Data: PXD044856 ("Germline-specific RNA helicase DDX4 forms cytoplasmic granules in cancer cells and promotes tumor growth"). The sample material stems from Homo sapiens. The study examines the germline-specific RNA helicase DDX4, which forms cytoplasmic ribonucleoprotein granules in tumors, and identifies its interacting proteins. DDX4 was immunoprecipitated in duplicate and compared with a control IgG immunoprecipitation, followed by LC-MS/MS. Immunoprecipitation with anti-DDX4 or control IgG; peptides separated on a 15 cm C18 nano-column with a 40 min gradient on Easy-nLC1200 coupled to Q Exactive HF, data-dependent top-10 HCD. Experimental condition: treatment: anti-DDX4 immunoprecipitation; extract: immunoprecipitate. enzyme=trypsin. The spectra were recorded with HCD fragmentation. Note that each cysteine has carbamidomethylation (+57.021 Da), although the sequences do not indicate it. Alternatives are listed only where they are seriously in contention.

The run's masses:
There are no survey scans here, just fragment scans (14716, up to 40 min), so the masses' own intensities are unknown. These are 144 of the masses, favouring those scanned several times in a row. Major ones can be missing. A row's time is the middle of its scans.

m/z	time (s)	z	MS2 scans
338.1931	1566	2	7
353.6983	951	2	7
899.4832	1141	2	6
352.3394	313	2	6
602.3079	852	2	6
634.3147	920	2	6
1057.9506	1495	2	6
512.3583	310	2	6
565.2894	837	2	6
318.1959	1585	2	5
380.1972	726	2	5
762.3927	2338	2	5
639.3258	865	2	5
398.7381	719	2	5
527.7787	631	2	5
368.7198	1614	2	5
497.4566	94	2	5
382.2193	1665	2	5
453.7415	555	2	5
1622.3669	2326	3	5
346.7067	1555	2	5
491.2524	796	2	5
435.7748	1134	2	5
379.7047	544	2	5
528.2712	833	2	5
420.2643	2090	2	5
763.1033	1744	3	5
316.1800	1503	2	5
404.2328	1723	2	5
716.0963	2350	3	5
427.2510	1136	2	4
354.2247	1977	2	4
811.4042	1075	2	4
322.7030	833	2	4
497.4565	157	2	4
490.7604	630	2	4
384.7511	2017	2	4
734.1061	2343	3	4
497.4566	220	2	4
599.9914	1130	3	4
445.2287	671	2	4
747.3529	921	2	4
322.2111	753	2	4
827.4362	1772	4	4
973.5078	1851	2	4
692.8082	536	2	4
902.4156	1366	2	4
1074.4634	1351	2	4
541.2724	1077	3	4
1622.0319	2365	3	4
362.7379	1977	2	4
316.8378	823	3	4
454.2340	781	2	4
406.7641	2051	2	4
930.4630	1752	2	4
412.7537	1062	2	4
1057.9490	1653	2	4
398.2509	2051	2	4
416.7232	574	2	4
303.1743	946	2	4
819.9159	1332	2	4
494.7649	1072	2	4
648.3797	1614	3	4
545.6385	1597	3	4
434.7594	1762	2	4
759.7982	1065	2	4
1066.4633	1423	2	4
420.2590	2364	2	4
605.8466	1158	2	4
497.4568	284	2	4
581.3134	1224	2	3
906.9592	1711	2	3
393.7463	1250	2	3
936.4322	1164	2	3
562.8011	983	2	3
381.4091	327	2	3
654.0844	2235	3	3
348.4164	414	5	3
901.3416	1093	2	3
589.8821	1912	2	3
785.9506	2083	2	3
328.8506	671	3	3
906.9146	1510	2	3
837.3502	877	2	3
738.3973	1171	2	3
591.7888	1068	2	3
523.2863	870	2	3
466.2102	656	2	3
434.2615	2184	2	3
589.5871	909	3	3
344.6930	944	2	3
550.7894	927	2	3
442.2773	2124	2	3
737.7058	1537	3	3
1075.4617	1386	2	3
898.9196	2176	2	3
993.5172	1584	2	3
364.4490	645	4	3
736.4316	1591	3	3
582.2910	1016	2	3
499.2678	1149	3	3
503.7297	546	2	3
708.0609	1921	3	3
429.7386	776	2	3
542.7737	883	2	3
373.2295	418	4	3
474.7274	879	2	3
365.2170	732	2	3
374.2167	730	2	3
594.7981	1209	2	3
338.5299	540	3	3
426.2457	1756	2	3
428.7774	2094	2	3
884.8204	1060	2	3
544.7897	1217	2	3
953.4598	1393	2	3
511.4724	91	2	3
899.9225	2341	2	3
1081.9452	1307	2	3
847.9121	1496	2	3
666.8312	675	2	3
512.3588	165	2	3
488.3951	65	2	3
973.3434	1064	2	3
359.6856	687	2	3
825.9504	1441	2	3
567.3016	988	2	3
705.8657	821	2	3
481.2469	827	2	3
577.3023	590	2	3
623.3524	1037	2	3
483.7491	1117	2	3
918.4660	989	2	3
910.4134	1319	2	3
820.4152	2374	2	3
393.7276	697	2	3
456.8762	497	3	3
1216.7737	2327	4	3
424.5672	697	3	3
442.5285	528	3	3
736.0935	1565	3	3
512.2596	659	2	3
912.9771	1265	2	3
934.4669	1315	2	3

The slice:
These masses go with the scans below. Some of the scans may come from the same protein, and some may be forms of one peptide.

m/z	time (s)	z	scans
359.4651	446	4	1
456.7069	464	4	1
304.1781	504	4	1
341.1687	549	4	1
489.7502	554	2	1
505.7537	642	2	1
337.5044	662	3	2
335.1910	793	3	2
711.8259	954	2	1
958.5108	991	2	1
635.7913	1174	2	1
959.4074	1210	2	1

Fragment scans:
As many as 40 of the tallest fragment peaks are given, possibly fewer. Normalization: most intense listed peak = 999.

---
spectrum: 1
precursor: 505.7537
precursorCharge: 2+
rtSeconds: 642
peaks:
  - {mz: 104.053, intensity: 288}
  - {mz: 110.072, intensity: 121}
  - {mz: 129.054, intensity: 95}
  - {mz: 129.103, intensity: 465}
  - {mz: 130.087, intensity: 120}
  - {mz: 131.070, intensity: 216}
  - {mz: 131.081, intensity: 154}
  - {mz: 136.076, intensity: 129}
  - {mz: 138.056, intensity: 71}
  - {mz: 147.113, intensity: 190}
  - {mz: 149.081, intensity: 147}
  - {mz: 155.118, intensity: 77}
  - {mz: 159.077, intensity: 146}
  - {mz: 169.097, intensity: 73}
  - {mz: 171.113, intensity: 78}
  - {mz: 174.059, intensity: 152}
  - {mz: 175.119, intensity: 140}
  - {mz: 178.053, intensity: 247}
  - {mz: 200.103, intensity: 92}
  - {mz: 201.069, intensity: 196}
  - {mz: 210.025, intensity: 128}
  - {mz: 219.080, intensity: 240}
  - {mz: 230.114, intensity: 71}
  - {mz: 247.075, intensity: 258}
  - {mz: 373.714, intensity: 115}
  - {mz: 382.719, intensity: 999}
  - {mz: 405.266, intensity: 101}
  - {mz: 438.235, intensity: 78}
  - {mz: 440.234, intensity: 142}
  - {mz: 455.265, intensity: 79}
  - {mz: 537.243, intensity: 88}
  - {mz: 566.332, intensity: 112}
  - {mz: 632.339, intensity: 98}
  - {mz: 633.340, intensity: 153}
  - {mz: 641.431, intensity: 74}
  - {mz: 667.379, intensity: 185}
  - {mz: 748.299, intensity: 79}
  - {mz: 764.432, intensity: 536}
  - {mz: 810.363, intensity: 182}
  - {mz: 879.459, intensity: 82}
Fragment assignments: 147.11 is y1 +K; 438.24 is y3 +QY; 566.33 is y4 +K; 667.38 is y5 +T; 764.43 is y6 +P; 382.72 is y6++; 879.46 is y7 +D; 440.23 is y7++; 247.08 is b2 +MD; 129.10 is y1-H2O; 130.09 is y1-NH3; 373.71 is y6-H2O++; 219.08 is a2; 455.27 is int(PTKQ); 104.05 is M immonium; 136.08 is Y immonium
Plausible peptides: {"MDPTKQYK": 0.99}
Source protein: Unconventional myosin-Id (MYO1D, O94832)

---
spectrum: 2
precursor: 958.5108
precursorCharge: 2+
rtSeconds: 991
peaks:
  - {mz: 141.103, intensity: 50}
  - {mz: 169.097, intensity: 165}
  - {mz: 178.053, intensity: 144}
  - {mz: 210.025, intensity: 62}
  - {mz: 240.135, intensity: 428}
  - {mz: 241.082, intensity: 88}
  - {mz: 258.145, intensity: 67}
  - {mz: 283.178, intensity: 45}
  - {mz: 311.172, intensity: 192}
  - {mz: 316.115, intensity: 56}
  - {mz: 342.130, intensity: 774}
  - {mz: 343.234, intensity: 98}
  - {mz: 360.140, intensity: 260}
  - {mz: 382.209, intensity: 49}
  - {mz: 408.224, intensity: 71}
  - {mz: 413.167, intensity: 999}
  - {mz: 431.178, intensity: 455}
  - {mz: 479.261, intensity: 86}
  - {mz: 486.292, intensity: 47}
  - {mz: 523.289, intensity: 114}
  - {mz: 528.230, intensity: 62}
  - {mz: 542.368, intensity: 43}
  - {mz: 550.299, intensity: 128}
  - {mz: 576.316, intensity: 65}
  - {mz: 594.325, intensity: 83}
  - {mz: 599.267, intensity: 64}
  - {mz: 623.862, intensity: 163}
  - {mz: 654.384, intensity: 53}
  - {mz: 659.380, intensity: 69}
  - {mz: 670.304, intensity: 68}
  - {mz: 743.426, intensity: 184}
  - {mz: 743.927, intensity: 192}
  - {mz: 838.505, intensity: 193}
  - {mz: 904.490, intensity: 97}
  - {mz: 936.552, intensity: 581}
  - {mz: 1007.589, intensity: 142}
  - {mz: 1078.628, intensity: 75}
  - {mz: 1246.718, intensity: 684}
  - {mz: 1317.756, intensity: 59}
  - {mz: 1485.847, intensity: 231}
Fragment assignments: 343.23 is y3 +PVK; 542.37 is y5 +KA; 936.55 is y9; 1007.59 is y10 +A; 1078.63 is y11 +A; 1246.72 is y13 +PA; 623.86 is y13++; 1317.76 is y14 +A; 659.38 is y14++; 1485.85 is y16 +PA; 743.43 is y16++; 360.14 is b3 +[+42.0106]-SET; 431.18 is b4 +A; 528.23 is b5 +P; 599.27 is b6 +A; 670.30 is b7 +A; 654.38 is y6-NH3; 241.08 is b2-H2O; 342.13 is b3-H2O; 413.17 is b4-H2O; 141.10 is int(AP-CO); 169.10 is int(AP); 240.14 is int(APA); 258.15 is int(EK); 311.17 is int(APAA); 408.22 is int(PAAPA); 479.26 is int(PAAPAA); 523.29 is int(PPAEK); 594.33 is int(PPAEKA); 743.93 is y16++ M+1
Plausible peptides: {"[+42.0106]-SETAPAAPAAAPPAEKAPVK": 0.99}
Source protein: Histone H1.2 (H1-2, P16403)

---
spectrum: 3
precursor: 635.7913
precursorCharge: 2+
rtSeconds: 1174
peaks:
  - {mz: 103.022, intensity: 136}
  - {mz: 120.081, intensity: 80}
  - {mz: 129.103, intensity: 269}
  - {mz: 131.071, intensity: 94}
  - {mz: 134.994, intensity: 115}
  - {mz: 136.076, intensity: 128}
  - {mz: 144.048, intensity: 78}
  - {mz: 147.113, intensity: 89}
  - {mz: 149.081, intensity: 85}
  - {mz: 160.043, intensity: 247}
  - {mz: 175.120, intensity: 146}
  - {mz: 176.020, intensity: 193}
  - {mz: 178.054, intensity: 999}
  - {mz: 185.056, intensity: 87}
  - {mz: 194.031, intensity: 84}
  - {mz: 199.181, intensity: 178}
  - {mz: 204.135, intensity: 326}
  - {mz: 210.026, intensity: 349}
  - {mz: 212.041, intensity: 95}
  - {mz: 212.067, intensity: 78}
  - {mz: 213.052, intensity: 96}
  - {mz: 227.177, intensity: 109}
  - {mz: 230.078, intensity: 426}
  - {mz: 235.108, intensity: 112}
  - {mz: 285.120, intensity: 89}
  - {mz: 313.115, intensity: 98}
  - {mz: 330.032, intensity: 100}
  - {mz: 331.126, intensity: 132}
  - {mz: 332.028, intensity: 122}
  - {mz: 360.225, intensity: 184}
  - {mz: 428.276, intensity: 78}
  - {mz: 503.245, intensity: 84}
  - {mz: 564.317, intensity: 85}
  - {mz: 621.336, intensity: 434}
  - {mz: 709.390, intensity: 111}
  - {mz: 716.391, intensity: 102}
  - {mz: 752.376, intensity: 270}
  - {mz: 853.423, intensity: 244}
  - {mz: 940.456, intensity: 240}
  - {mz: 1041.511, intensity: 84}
Fragment assignments: 147.11 is y1 +K; 204.14 is y2 +G; 360.23 is y4 +GV; 564.32 is y6 +GF; 621.34 is y7 +G; 752.38 is y8 +M; 853.42 is y9 +T; 940.46 is y10 +S; 1041.51 is y11 +T; 230.08 is b2 +DN; 331.13 is b3 +T; 129.10 is y1-H2O; 212.07 is b2-H2O; 213.05 is b2-NH3; 313.12 is b3-H2O; 120.08 is F immonium
Plausible peptides: {"DNTSTMGGFGVGK": 0.99}
Source protein: Probable ATP-dependent RNA helicase DDX4 (DDX4, Q9NQI0)

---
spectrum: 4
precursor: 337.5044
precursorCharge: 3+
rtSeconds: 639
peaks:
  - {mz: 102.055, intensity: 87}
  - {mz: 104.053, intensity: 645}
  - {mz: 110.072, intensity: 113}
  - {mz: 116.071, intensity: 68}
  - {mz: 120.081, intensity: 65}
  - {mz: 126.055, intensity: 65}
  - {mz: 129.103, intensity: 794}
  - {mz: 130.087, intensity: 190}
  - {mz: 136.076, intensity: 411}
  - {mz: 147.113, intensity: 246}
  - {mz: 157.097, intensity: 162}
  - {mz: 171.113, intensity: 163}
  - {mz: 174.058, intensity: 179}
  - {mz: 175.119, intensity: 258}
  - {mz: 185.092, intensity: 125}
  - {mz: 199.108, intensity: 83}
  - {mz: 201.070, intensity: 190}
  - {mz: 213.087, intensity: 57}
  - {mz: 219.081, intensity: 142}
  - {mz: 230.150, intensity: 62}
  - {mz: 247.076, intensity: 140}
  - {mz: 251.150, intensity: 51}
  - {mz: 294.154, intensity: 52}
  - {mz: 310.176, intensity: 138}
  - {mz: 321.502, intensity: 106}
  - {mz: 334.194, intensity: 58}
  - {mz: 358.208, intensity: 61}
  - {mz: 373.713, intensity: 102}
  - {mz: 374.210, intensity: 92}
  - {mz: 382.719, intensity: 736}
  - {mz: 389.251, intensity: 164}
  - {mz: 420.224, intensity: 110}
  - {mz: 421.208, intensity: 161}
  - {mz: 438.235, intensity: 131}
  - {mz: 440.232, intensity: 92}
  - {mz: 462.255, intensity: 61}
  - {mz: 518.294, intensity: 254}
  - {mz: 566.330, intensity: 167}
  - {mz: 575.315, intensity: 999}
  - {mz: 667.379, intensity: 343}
The same neutral mass as scan 1, in a different charge state and at about the same time. Shared peaks include that scan's b2, y1, y3, y4, y5, y6++ and y7++.
Fragment assignments: 147.11 is y1 +K; 310.18 is y2 +Y; 438.24 is y3 +Q; 566.33 is y4 +K; 667.38 is y5 +T; 334.19 is y5++; 382.72 is y6++ +P; 440.23 is y7++ +D; 247.08 is b2 +MD; 129.10 is y1-H2O; 130.09 is y1-NH3; 420.22 is y3-H2O; 421.21 is y3-NH3; 373.71 is y6-H2O++; 374.21 is y6-NH3++; 219.08 is a2; 171.11 is int(PT-CO); 185.09 is int(DP-CO); 199.11 is int(PT); 213.09 is int(DP); 230.15 is int(TK); 358.21 is int(TKQ); 104.05 is M immonium; 136.08 is Y immonium
Plausible peptides: {"MDPTKQYK": 0.99}
Source protein: Unconventional myosin-Id (MYO1D, O94832)

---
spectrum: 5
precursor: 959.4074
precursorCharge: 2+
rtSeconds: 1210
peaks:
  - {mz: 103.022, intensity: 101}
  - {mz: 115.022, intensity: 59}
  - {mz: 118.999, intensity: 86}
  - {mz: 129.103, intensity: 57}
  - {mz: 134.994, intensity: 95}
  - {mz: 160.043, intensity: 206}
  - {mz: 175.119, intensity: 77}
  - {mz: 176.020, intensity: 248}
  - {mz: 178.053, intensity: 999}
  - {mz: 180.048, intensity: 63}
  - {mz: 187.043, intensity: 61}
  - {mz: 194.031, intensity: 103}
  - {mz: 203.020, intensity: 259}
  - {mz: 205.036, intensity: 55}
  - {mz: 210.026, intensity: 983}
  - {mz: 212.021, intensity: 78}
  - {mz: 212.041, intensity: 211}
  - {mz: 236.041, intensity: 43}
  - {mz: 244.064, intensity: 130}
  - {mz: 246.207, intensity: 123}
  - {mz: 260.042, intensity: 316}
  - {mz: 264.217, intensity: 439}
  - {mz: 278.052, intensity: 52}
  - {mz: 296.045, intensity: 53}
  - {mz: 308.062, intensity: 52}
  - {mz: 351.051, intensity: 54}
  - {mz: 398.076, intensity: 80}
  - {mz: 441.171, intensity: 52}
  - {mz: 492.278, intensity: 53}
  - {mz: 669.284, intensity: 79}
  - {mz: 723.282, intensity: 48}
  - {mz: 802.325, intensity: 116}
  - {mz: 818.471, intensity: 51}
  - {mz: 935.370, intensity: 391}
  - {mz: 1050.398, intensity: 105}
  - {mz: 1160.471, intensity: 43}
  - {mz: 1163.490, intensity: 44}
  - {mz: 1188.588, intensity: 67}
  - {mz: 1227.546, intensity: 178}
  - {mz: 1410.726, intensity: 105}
Fragment assignments: 175.12 is y1 +R; 723.28 is y5; 935.37 is y7 +PD; 1050.40 is y8 +D; 1163.49 is y9 +L; 802.33 is y13++
Plausible peptides: {"GLGSPNNDLDPDECMQR": 0.90}
Source protein: Probable ATP-dependent RNA helicase DDX4 (DDX4, Q9NQI0)

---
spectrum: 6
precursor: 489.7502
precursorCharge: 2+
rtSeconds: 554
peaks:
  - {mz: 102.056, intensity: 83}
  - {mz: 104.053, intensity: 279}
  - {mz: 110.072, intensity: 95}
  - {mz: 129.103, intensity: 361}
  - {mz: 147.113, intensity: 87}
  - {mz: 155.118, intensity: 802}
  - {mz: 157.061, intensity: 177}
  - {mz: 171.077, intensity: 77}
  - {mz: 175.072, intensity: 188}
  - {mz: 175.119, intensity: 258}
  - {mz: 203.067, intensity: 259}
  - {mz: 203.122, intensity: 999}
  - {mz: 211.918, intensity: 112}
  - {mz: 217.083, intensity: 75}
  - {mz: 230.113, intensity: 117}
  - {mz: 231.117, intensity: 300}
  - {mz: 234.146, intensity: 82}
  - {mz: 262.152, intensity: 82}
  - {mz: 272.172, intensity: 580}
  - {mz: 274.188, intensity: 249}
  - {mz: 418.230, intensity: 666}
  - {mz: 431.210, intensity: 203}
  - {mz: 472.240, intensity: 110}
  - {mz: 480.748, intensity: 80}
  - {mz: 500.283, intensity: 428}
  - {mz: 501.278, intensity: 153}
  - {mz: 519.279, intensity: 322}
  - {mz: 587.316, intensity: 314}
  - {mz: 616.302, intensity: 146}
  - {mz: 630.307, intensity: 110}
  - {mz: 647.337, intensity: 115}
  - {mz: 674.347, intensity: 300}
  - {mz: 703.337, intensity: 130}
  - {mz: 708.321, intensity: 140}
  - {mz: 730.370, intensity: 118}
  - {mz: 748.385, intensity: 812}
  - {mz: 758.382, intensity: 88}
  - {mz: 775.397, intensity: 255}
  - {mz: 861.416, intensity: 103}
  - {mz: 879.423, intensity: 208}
Fragment assignments: 147.11 is y1 +K; 234.15 is y2 +S; 418.23 is y4 +PS; 519.28 is y5 +T; 647.34 is y6 +Q; 748.39 is y7 +T; 879.42 is y8 +M; 231.12 is b2 +VM; 129.10 is y1-H2O; 630.31 is y6-NH3; 730.37 is y7-H2O; 861.42 is y8-H2O; 431.21 is y8-H2O++; 203.12 is a2; 480.75 is parent-H2O++; 157.06 is int(SS-H2O); 175.07 is int(SS); 230.11 is int(TQ); 104.05 is M immonium
Plausible peptides: {"VMTQTPSSK": 0.99}

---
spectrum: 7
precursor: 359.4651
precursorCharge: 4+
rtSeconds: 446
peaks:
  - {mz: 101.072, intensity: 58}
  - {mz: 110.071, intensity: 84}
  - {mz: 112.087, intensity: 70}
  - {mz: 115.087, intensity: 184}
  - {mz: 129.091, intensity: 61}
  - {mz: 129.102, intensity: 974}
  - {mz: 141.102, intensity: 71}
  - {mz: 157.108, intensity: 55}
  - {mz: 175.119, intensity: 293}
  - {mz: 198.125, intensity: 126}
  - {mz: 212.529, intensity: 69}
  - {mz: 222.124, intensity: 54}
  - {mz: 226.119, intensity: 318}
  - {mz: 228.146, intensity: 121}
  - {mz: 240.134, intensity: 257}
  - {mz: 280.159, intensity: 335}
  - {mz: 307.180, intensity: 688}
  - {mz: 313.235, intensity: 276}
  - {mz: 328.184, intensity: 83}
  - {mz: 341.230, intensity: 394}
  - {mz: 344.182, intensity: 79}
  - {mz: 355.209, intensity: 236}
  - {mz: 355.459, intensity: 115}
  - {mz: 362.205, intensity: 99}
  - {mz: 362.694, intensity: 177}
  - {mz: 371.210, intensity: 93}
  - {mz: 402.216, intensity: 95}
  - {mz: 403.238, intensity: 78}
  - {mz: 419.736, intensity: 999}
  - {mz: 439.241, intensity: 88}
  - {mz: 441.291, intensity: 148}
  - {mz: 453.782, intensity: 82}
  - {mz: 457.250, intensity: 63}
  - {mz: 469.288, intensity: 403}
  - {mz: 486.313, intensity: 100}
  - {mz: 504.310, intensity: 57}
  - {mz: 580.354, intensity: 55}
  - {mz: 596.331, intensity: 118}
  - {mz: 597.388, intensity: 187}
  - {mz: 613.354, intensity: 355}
Fragment assignments: 175.12 is y1 +R; 613.35 is y6; 307.18 is y6++; 371.21 is y7++ +Q; 419.74 is y8++ +P; 280.16 is y8+++; 403.24 is y11+++ +IQK; 228.15 is b2 +RA; 341.23 is b3 +I; 469.29 is b4 +Q; 597.39 is b5 +K; 157.11 is y1-H2O; 596.33 is y6-NH3; 362.69 is y7-NH3++; 580.35 is b5-NH3; 313.24 is a3; 441.29 is a4; 355.21 is parent-NH3++++; 198.13 is int(PQ-CO); 226.12 is int(PQ); 439.24 is int(PAGGR); 101.07 is Q immonium; 112.09 is R-NH3 immonium; 355.46 is parent-NH3++++ M+1
Plausible peptides: {"RAIQKPQPAGGRR": 0.99}
Source protein: IQCJ-SCHIP1 readthrough transcript protein (IQCJ-SCHIP1, B3KU38) (or a close relative)

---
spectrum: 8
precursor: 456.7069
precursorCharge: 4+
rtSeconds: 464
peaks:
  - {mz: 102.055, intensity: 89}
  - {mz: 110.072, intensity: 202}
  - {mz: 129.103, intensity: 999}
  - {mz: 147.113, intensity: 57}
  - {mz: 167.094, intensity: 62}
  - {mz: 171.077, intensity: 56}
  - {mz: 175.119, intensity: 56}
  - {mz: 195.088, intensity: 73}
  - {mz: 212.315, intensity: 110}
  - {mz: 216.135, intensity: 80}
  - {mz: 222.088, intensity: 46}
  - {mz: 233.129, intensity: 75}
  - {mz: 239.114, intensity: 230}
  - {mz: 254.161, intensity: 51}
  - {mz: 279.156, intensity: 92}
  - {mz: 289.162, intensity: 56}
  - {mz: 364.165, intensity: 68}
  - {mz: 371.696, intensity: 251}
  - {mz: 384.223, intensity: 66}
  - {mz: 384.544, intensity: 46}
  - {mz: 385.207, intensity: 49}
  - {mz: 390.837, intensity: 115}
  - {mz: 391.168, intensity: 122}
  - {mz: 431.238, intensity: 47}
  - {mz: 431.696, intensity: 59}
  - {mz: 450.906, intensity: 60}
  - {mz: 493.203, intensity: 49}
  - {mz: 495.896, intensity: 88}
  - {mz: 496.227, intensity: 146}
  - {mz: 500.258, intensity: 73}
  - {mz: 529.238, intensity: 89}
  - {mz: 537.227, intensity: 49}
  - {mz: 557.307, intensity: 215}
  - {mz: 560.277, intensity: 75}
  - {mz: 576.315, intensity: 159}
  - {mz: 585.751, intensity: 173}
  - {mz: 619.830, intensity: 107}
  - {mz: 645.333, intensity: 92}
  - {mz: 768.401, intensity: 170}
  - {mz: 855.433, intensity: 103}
Fragment assignments: 147.11 is y1 +K; 364.17 is y3 +CG; 493.20 is y4 +E; 391.17 is y6++ +CK; 537.23 is y8++ +YE; 585.75 is y9++ +P; 390.84 is y9+++; 529.24 is y13+++; 239.11 is b2 +TH; 129.10 is y1-H2O; 102.06 is E immonium; 110.07 is H immonium
Plausible peptides: {"THTGEKPYECKECGK": 0.85}
Source protein: Zinc finger protein 121 (ZNF121, P58317) (or a close relative)

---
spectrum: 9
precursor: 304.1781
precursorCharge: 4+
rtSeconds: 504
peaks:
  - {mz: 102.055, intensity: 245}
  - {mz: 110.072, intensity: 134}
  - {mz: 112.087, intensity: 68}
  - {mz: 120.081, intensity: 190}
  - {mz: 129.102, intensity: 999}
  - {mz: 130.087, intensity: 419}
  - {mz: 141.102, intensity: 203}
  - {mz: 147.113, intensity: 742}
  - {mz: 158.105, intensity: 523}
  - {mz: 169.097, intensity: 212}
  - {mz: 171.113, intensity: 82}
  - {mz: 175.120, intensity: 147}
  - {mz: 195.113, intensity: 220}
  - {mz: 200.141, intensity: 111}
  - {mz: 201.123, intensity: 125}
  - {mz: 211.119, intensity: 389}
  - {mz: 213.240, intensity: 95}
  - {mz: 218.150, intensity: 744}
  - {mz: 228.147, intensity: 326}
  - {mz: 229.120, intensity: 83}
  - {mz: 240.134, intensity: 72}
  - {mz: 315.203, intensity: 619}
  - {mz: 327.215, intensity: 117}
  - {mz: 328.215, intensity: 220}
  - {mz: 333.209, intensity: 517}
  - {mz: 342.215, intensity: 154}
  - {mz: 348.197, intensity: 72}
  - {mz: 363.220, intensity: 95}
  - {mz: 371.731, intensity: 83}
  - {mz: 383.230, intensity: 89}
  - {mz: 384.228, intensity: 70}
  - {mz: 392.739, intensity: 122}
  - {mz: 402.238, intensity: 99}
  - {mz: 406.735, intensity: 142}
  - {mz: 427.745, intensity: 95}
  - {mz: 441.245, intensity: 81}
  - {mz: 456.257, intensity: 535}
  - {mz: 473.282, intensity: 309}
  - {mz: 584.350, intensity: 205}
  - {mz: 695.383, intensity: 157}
Fragment assignments: 147.11 is y1 +K; 218.15 is y2 +A; 315.20 is y3 +P; 158.11 is y3++; 402.24 is y4 +S; 228.15 is b2 +AR; 327.22 is b3 +V; 456.26 is b4 +E; 584.35 is b5 +K; 342.22 is b6++ +V; 406.74 is b7++ +E; 129.10 is y1-H2O; 130.09 is y1-NH3; 200.14 is y2-H2O; 201.12 is y2-NH3; 384.23 is y4-H2O; 211.12 is b2-NH3; 333.21 is b6-H2O++; 441.25 is b8-H2O++; 141.10 is int(PA-CO); 169.10 is int(PA); 229.12 is int(VE); 102.06 is E immonium; 112.09 is R-NH3 immonium
Plausible peptides: {"ARVEKVESPAK": 0.99}
Source protein: Staphylococcal nuclease domain-containing protein 1 (SND1, Q7KZF4)

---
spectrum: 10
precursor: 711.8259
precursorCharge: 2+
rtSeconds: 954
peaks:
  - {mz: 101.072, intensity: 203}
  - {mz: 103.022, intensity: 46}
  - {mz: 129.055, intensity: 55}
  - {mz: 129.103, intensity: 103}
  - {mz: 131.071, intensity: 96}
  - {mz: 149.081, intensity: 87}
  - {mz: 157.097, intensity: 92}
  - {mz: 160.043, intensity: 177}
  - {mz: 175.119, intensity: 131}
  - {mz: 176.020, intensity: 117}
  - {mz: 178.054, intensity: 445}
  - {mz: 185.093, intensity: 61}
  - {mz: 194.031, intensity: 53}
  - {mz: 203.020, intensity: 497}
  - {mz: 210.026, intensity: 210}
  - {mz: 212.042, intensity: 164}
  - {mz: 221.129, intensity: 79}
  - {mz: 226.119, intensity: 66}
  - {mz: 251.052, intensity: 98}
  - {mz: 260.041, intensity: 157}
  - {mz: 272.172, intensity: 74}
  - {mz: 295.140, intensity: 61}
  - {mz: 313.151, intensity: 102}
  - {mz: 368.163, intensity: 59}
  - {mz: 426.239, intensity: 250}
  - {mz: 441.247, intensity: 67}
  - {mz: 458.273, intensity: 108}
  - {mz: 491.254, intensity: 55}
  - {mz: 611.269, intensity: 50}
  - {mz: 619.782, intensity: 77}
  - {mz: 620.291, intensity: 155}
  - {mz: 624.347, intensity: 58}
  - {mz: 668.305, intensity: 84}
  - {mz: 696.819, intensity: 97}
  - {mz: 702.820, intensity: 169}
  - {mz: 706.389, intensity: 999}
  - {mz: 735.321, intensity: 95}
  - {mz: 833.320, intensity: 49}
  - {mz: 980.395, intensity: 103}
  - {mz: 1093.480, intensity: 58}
Fragment assignments: 175.12 is y1 +R; 491.25 is y3 +RC; 620.29 is y4 +E; 735.32 is y5 +D; 368.16 is y5++; 619.78 is y9++; 668.31 is y10++ +P; 185.09 is b2 +SP; 313.15 is b3 +Q; 426.24 is b4 +I; 833.32 is y6-NH3; 980.40 is y7-NH3; 1093.48 is y8-NH3; 611.27 is y9-NH3++; 295.14 is b3-H2O; 157.10 is a2; 702.82 is parent-H2O++; 101.07 is Q immonium
Plausible peptides: {"SPQIFDDERCR": 0.99}
Source protein: Unconventional myosin-Id (MYO1D, O94832)

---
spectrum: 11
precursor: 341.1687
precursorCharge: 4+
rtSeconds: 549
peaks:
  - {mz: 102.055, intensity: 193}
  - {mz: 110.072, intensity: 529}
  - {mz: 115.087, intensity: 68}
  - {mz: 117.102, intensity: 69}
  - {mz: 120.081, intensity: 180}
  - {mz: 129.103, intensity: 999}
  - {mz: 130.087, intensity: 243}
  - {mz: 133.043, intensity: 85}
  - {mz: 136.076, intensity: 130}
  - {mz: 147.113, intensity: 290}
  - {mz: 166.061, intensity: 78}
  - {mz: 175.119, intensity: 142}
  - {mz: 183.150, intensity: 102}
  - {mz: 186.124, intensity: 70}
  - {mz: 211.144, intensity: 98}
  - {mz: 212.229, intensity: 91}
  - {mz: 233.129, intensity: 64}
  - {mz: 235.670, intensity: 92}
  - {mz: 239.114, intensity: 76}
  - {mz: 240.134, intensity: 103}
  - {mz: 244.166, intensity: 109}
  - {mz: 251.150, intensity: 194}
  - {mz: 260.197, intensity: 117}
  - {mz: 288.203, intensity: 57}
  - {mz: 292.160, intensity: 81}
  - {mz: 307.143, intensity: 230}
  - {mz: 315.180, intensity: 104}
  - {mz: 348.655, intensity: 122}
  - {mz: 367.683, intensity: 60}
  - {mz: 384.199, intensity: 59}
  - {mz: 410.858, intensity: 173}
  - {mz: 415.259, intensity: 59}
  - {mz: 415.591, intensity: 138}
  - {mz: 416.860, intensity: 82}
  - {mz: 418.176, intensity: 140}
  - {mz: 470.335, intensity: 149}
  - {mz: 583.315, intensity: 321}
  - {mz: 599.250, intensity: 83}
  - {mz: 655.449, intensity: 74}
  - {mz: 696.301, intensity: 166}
Fragment assignments: 147.11 is y1 +K; 307.14 is y2 +C; 599.25 is y4 +YE; 696.30 is y5 +P; 348.66 is y5++; 416.86 is y10+++; 251.15 is b2 +IH; 129.10 is y1-H2O; 130.09 is y1-NH3; 418.18 is y3-H2O; 102.06 is E immonium; 110.07 is H immonium; 133.04 is C(cam) immonium; 136.08 is Y immonium
Plausible peptides: {"IHTGEKPYECK": 0.90}

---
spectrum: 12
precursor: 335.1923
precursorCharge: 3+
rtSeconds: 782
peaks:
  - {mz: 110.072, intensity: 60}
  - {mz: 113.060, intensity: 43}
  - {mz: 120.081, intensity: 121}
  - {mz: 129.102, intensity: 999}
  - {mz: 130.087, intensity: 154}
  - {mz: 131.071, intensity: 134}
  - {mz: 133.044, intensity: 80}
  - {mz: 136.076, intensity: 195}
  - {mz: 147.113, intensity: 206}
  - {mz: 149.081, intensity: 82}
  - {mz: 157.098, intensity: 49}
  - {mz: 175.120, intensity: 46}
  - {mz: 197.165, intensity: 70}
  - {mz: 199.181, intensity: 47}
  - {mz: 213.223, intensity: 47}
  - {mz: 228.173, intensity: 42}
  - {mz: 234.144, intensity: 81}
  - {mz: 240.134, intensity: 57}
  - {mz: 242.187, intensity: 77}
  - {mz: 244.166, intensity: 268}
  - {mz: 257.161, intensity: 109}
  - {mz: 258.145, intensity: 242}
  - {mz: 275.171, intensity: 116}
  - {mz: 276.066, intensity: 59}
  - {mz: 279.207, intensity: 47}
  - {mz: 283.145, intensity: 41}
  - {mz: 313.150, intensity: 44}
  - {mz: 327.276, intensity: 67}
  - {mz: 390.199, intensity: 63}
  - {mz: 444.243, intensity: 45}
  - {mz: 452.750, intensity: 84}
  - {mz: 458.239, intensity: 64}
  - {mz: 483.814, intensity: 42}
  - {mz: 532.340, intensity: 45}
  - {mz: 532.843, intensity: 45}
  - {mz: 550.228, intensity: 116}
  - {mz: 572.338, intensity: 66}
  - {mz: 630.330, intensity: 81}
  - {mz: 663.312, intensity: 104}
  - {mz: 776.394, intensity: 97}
Fragment assignments: 147.11 is y1 +K; 275.17 is y2 +Q; 390.20 is y3 +D; 550.23 is y4 +C; 663.31 is y5 +L; 776.39 is y6 +L; 452.75 is y7++ +K; 228.17 is b2 +VK; 129.10 is y1-H2O; 130.09 is y1-NH3; 257.16 is y2-H2O; 258.15 is y2-NH3; 133.04 is C(cam) immonium
Plausible peptides: {"VKLLCDQK": 0.99}
Source protein: Nuclear pore complex protein Nup88 (NUP88, Q99567)

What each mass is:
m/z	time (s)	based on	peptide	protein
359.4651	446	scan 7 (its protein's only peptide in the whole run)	RAIQKPQPAGGRR	IQCJ-SCHIP1 (or a close relative) (rests on one peptide)
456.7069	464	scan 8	THTGEKPYECKECGK	ZNF121 (or a close relative)
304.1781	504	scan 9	ARVEKVESPAK	SND1
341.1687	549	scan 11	IHTGEKPYECK	-
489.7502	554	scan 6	VMTQTPSSK	-
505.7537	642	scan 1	MDPTKQYK	MYO1D
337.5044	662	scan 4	MDPTKQYK	MYO1D
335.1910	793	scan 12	VKLLCDQK	NUP88
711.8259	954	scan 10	SPQIFDDERCR	MYO1D
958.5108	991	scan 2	[+42.0106]-SETAPAAPAAAPPAEKAPVK	H1-2
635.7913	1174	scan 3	DNTSTMGGFGVGK	DDX4
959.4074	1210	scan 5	GLGSPNNDLDPDECMQR	DDX4

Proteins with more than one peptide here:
- Scans 1, 4 and 10: 2 peptides of Unconventional myosin-Id (MYO1D, O94832). These scans cover residues 597-607 and 887-894 of its 1006 residues.
- Scans 3 and 5: 2 peptides of Probable ATP-dependent RNA helicase DDX4 (DDX4, Q9NQI0). These scans cover residues 77-89 and 161-177 of its 724 residues.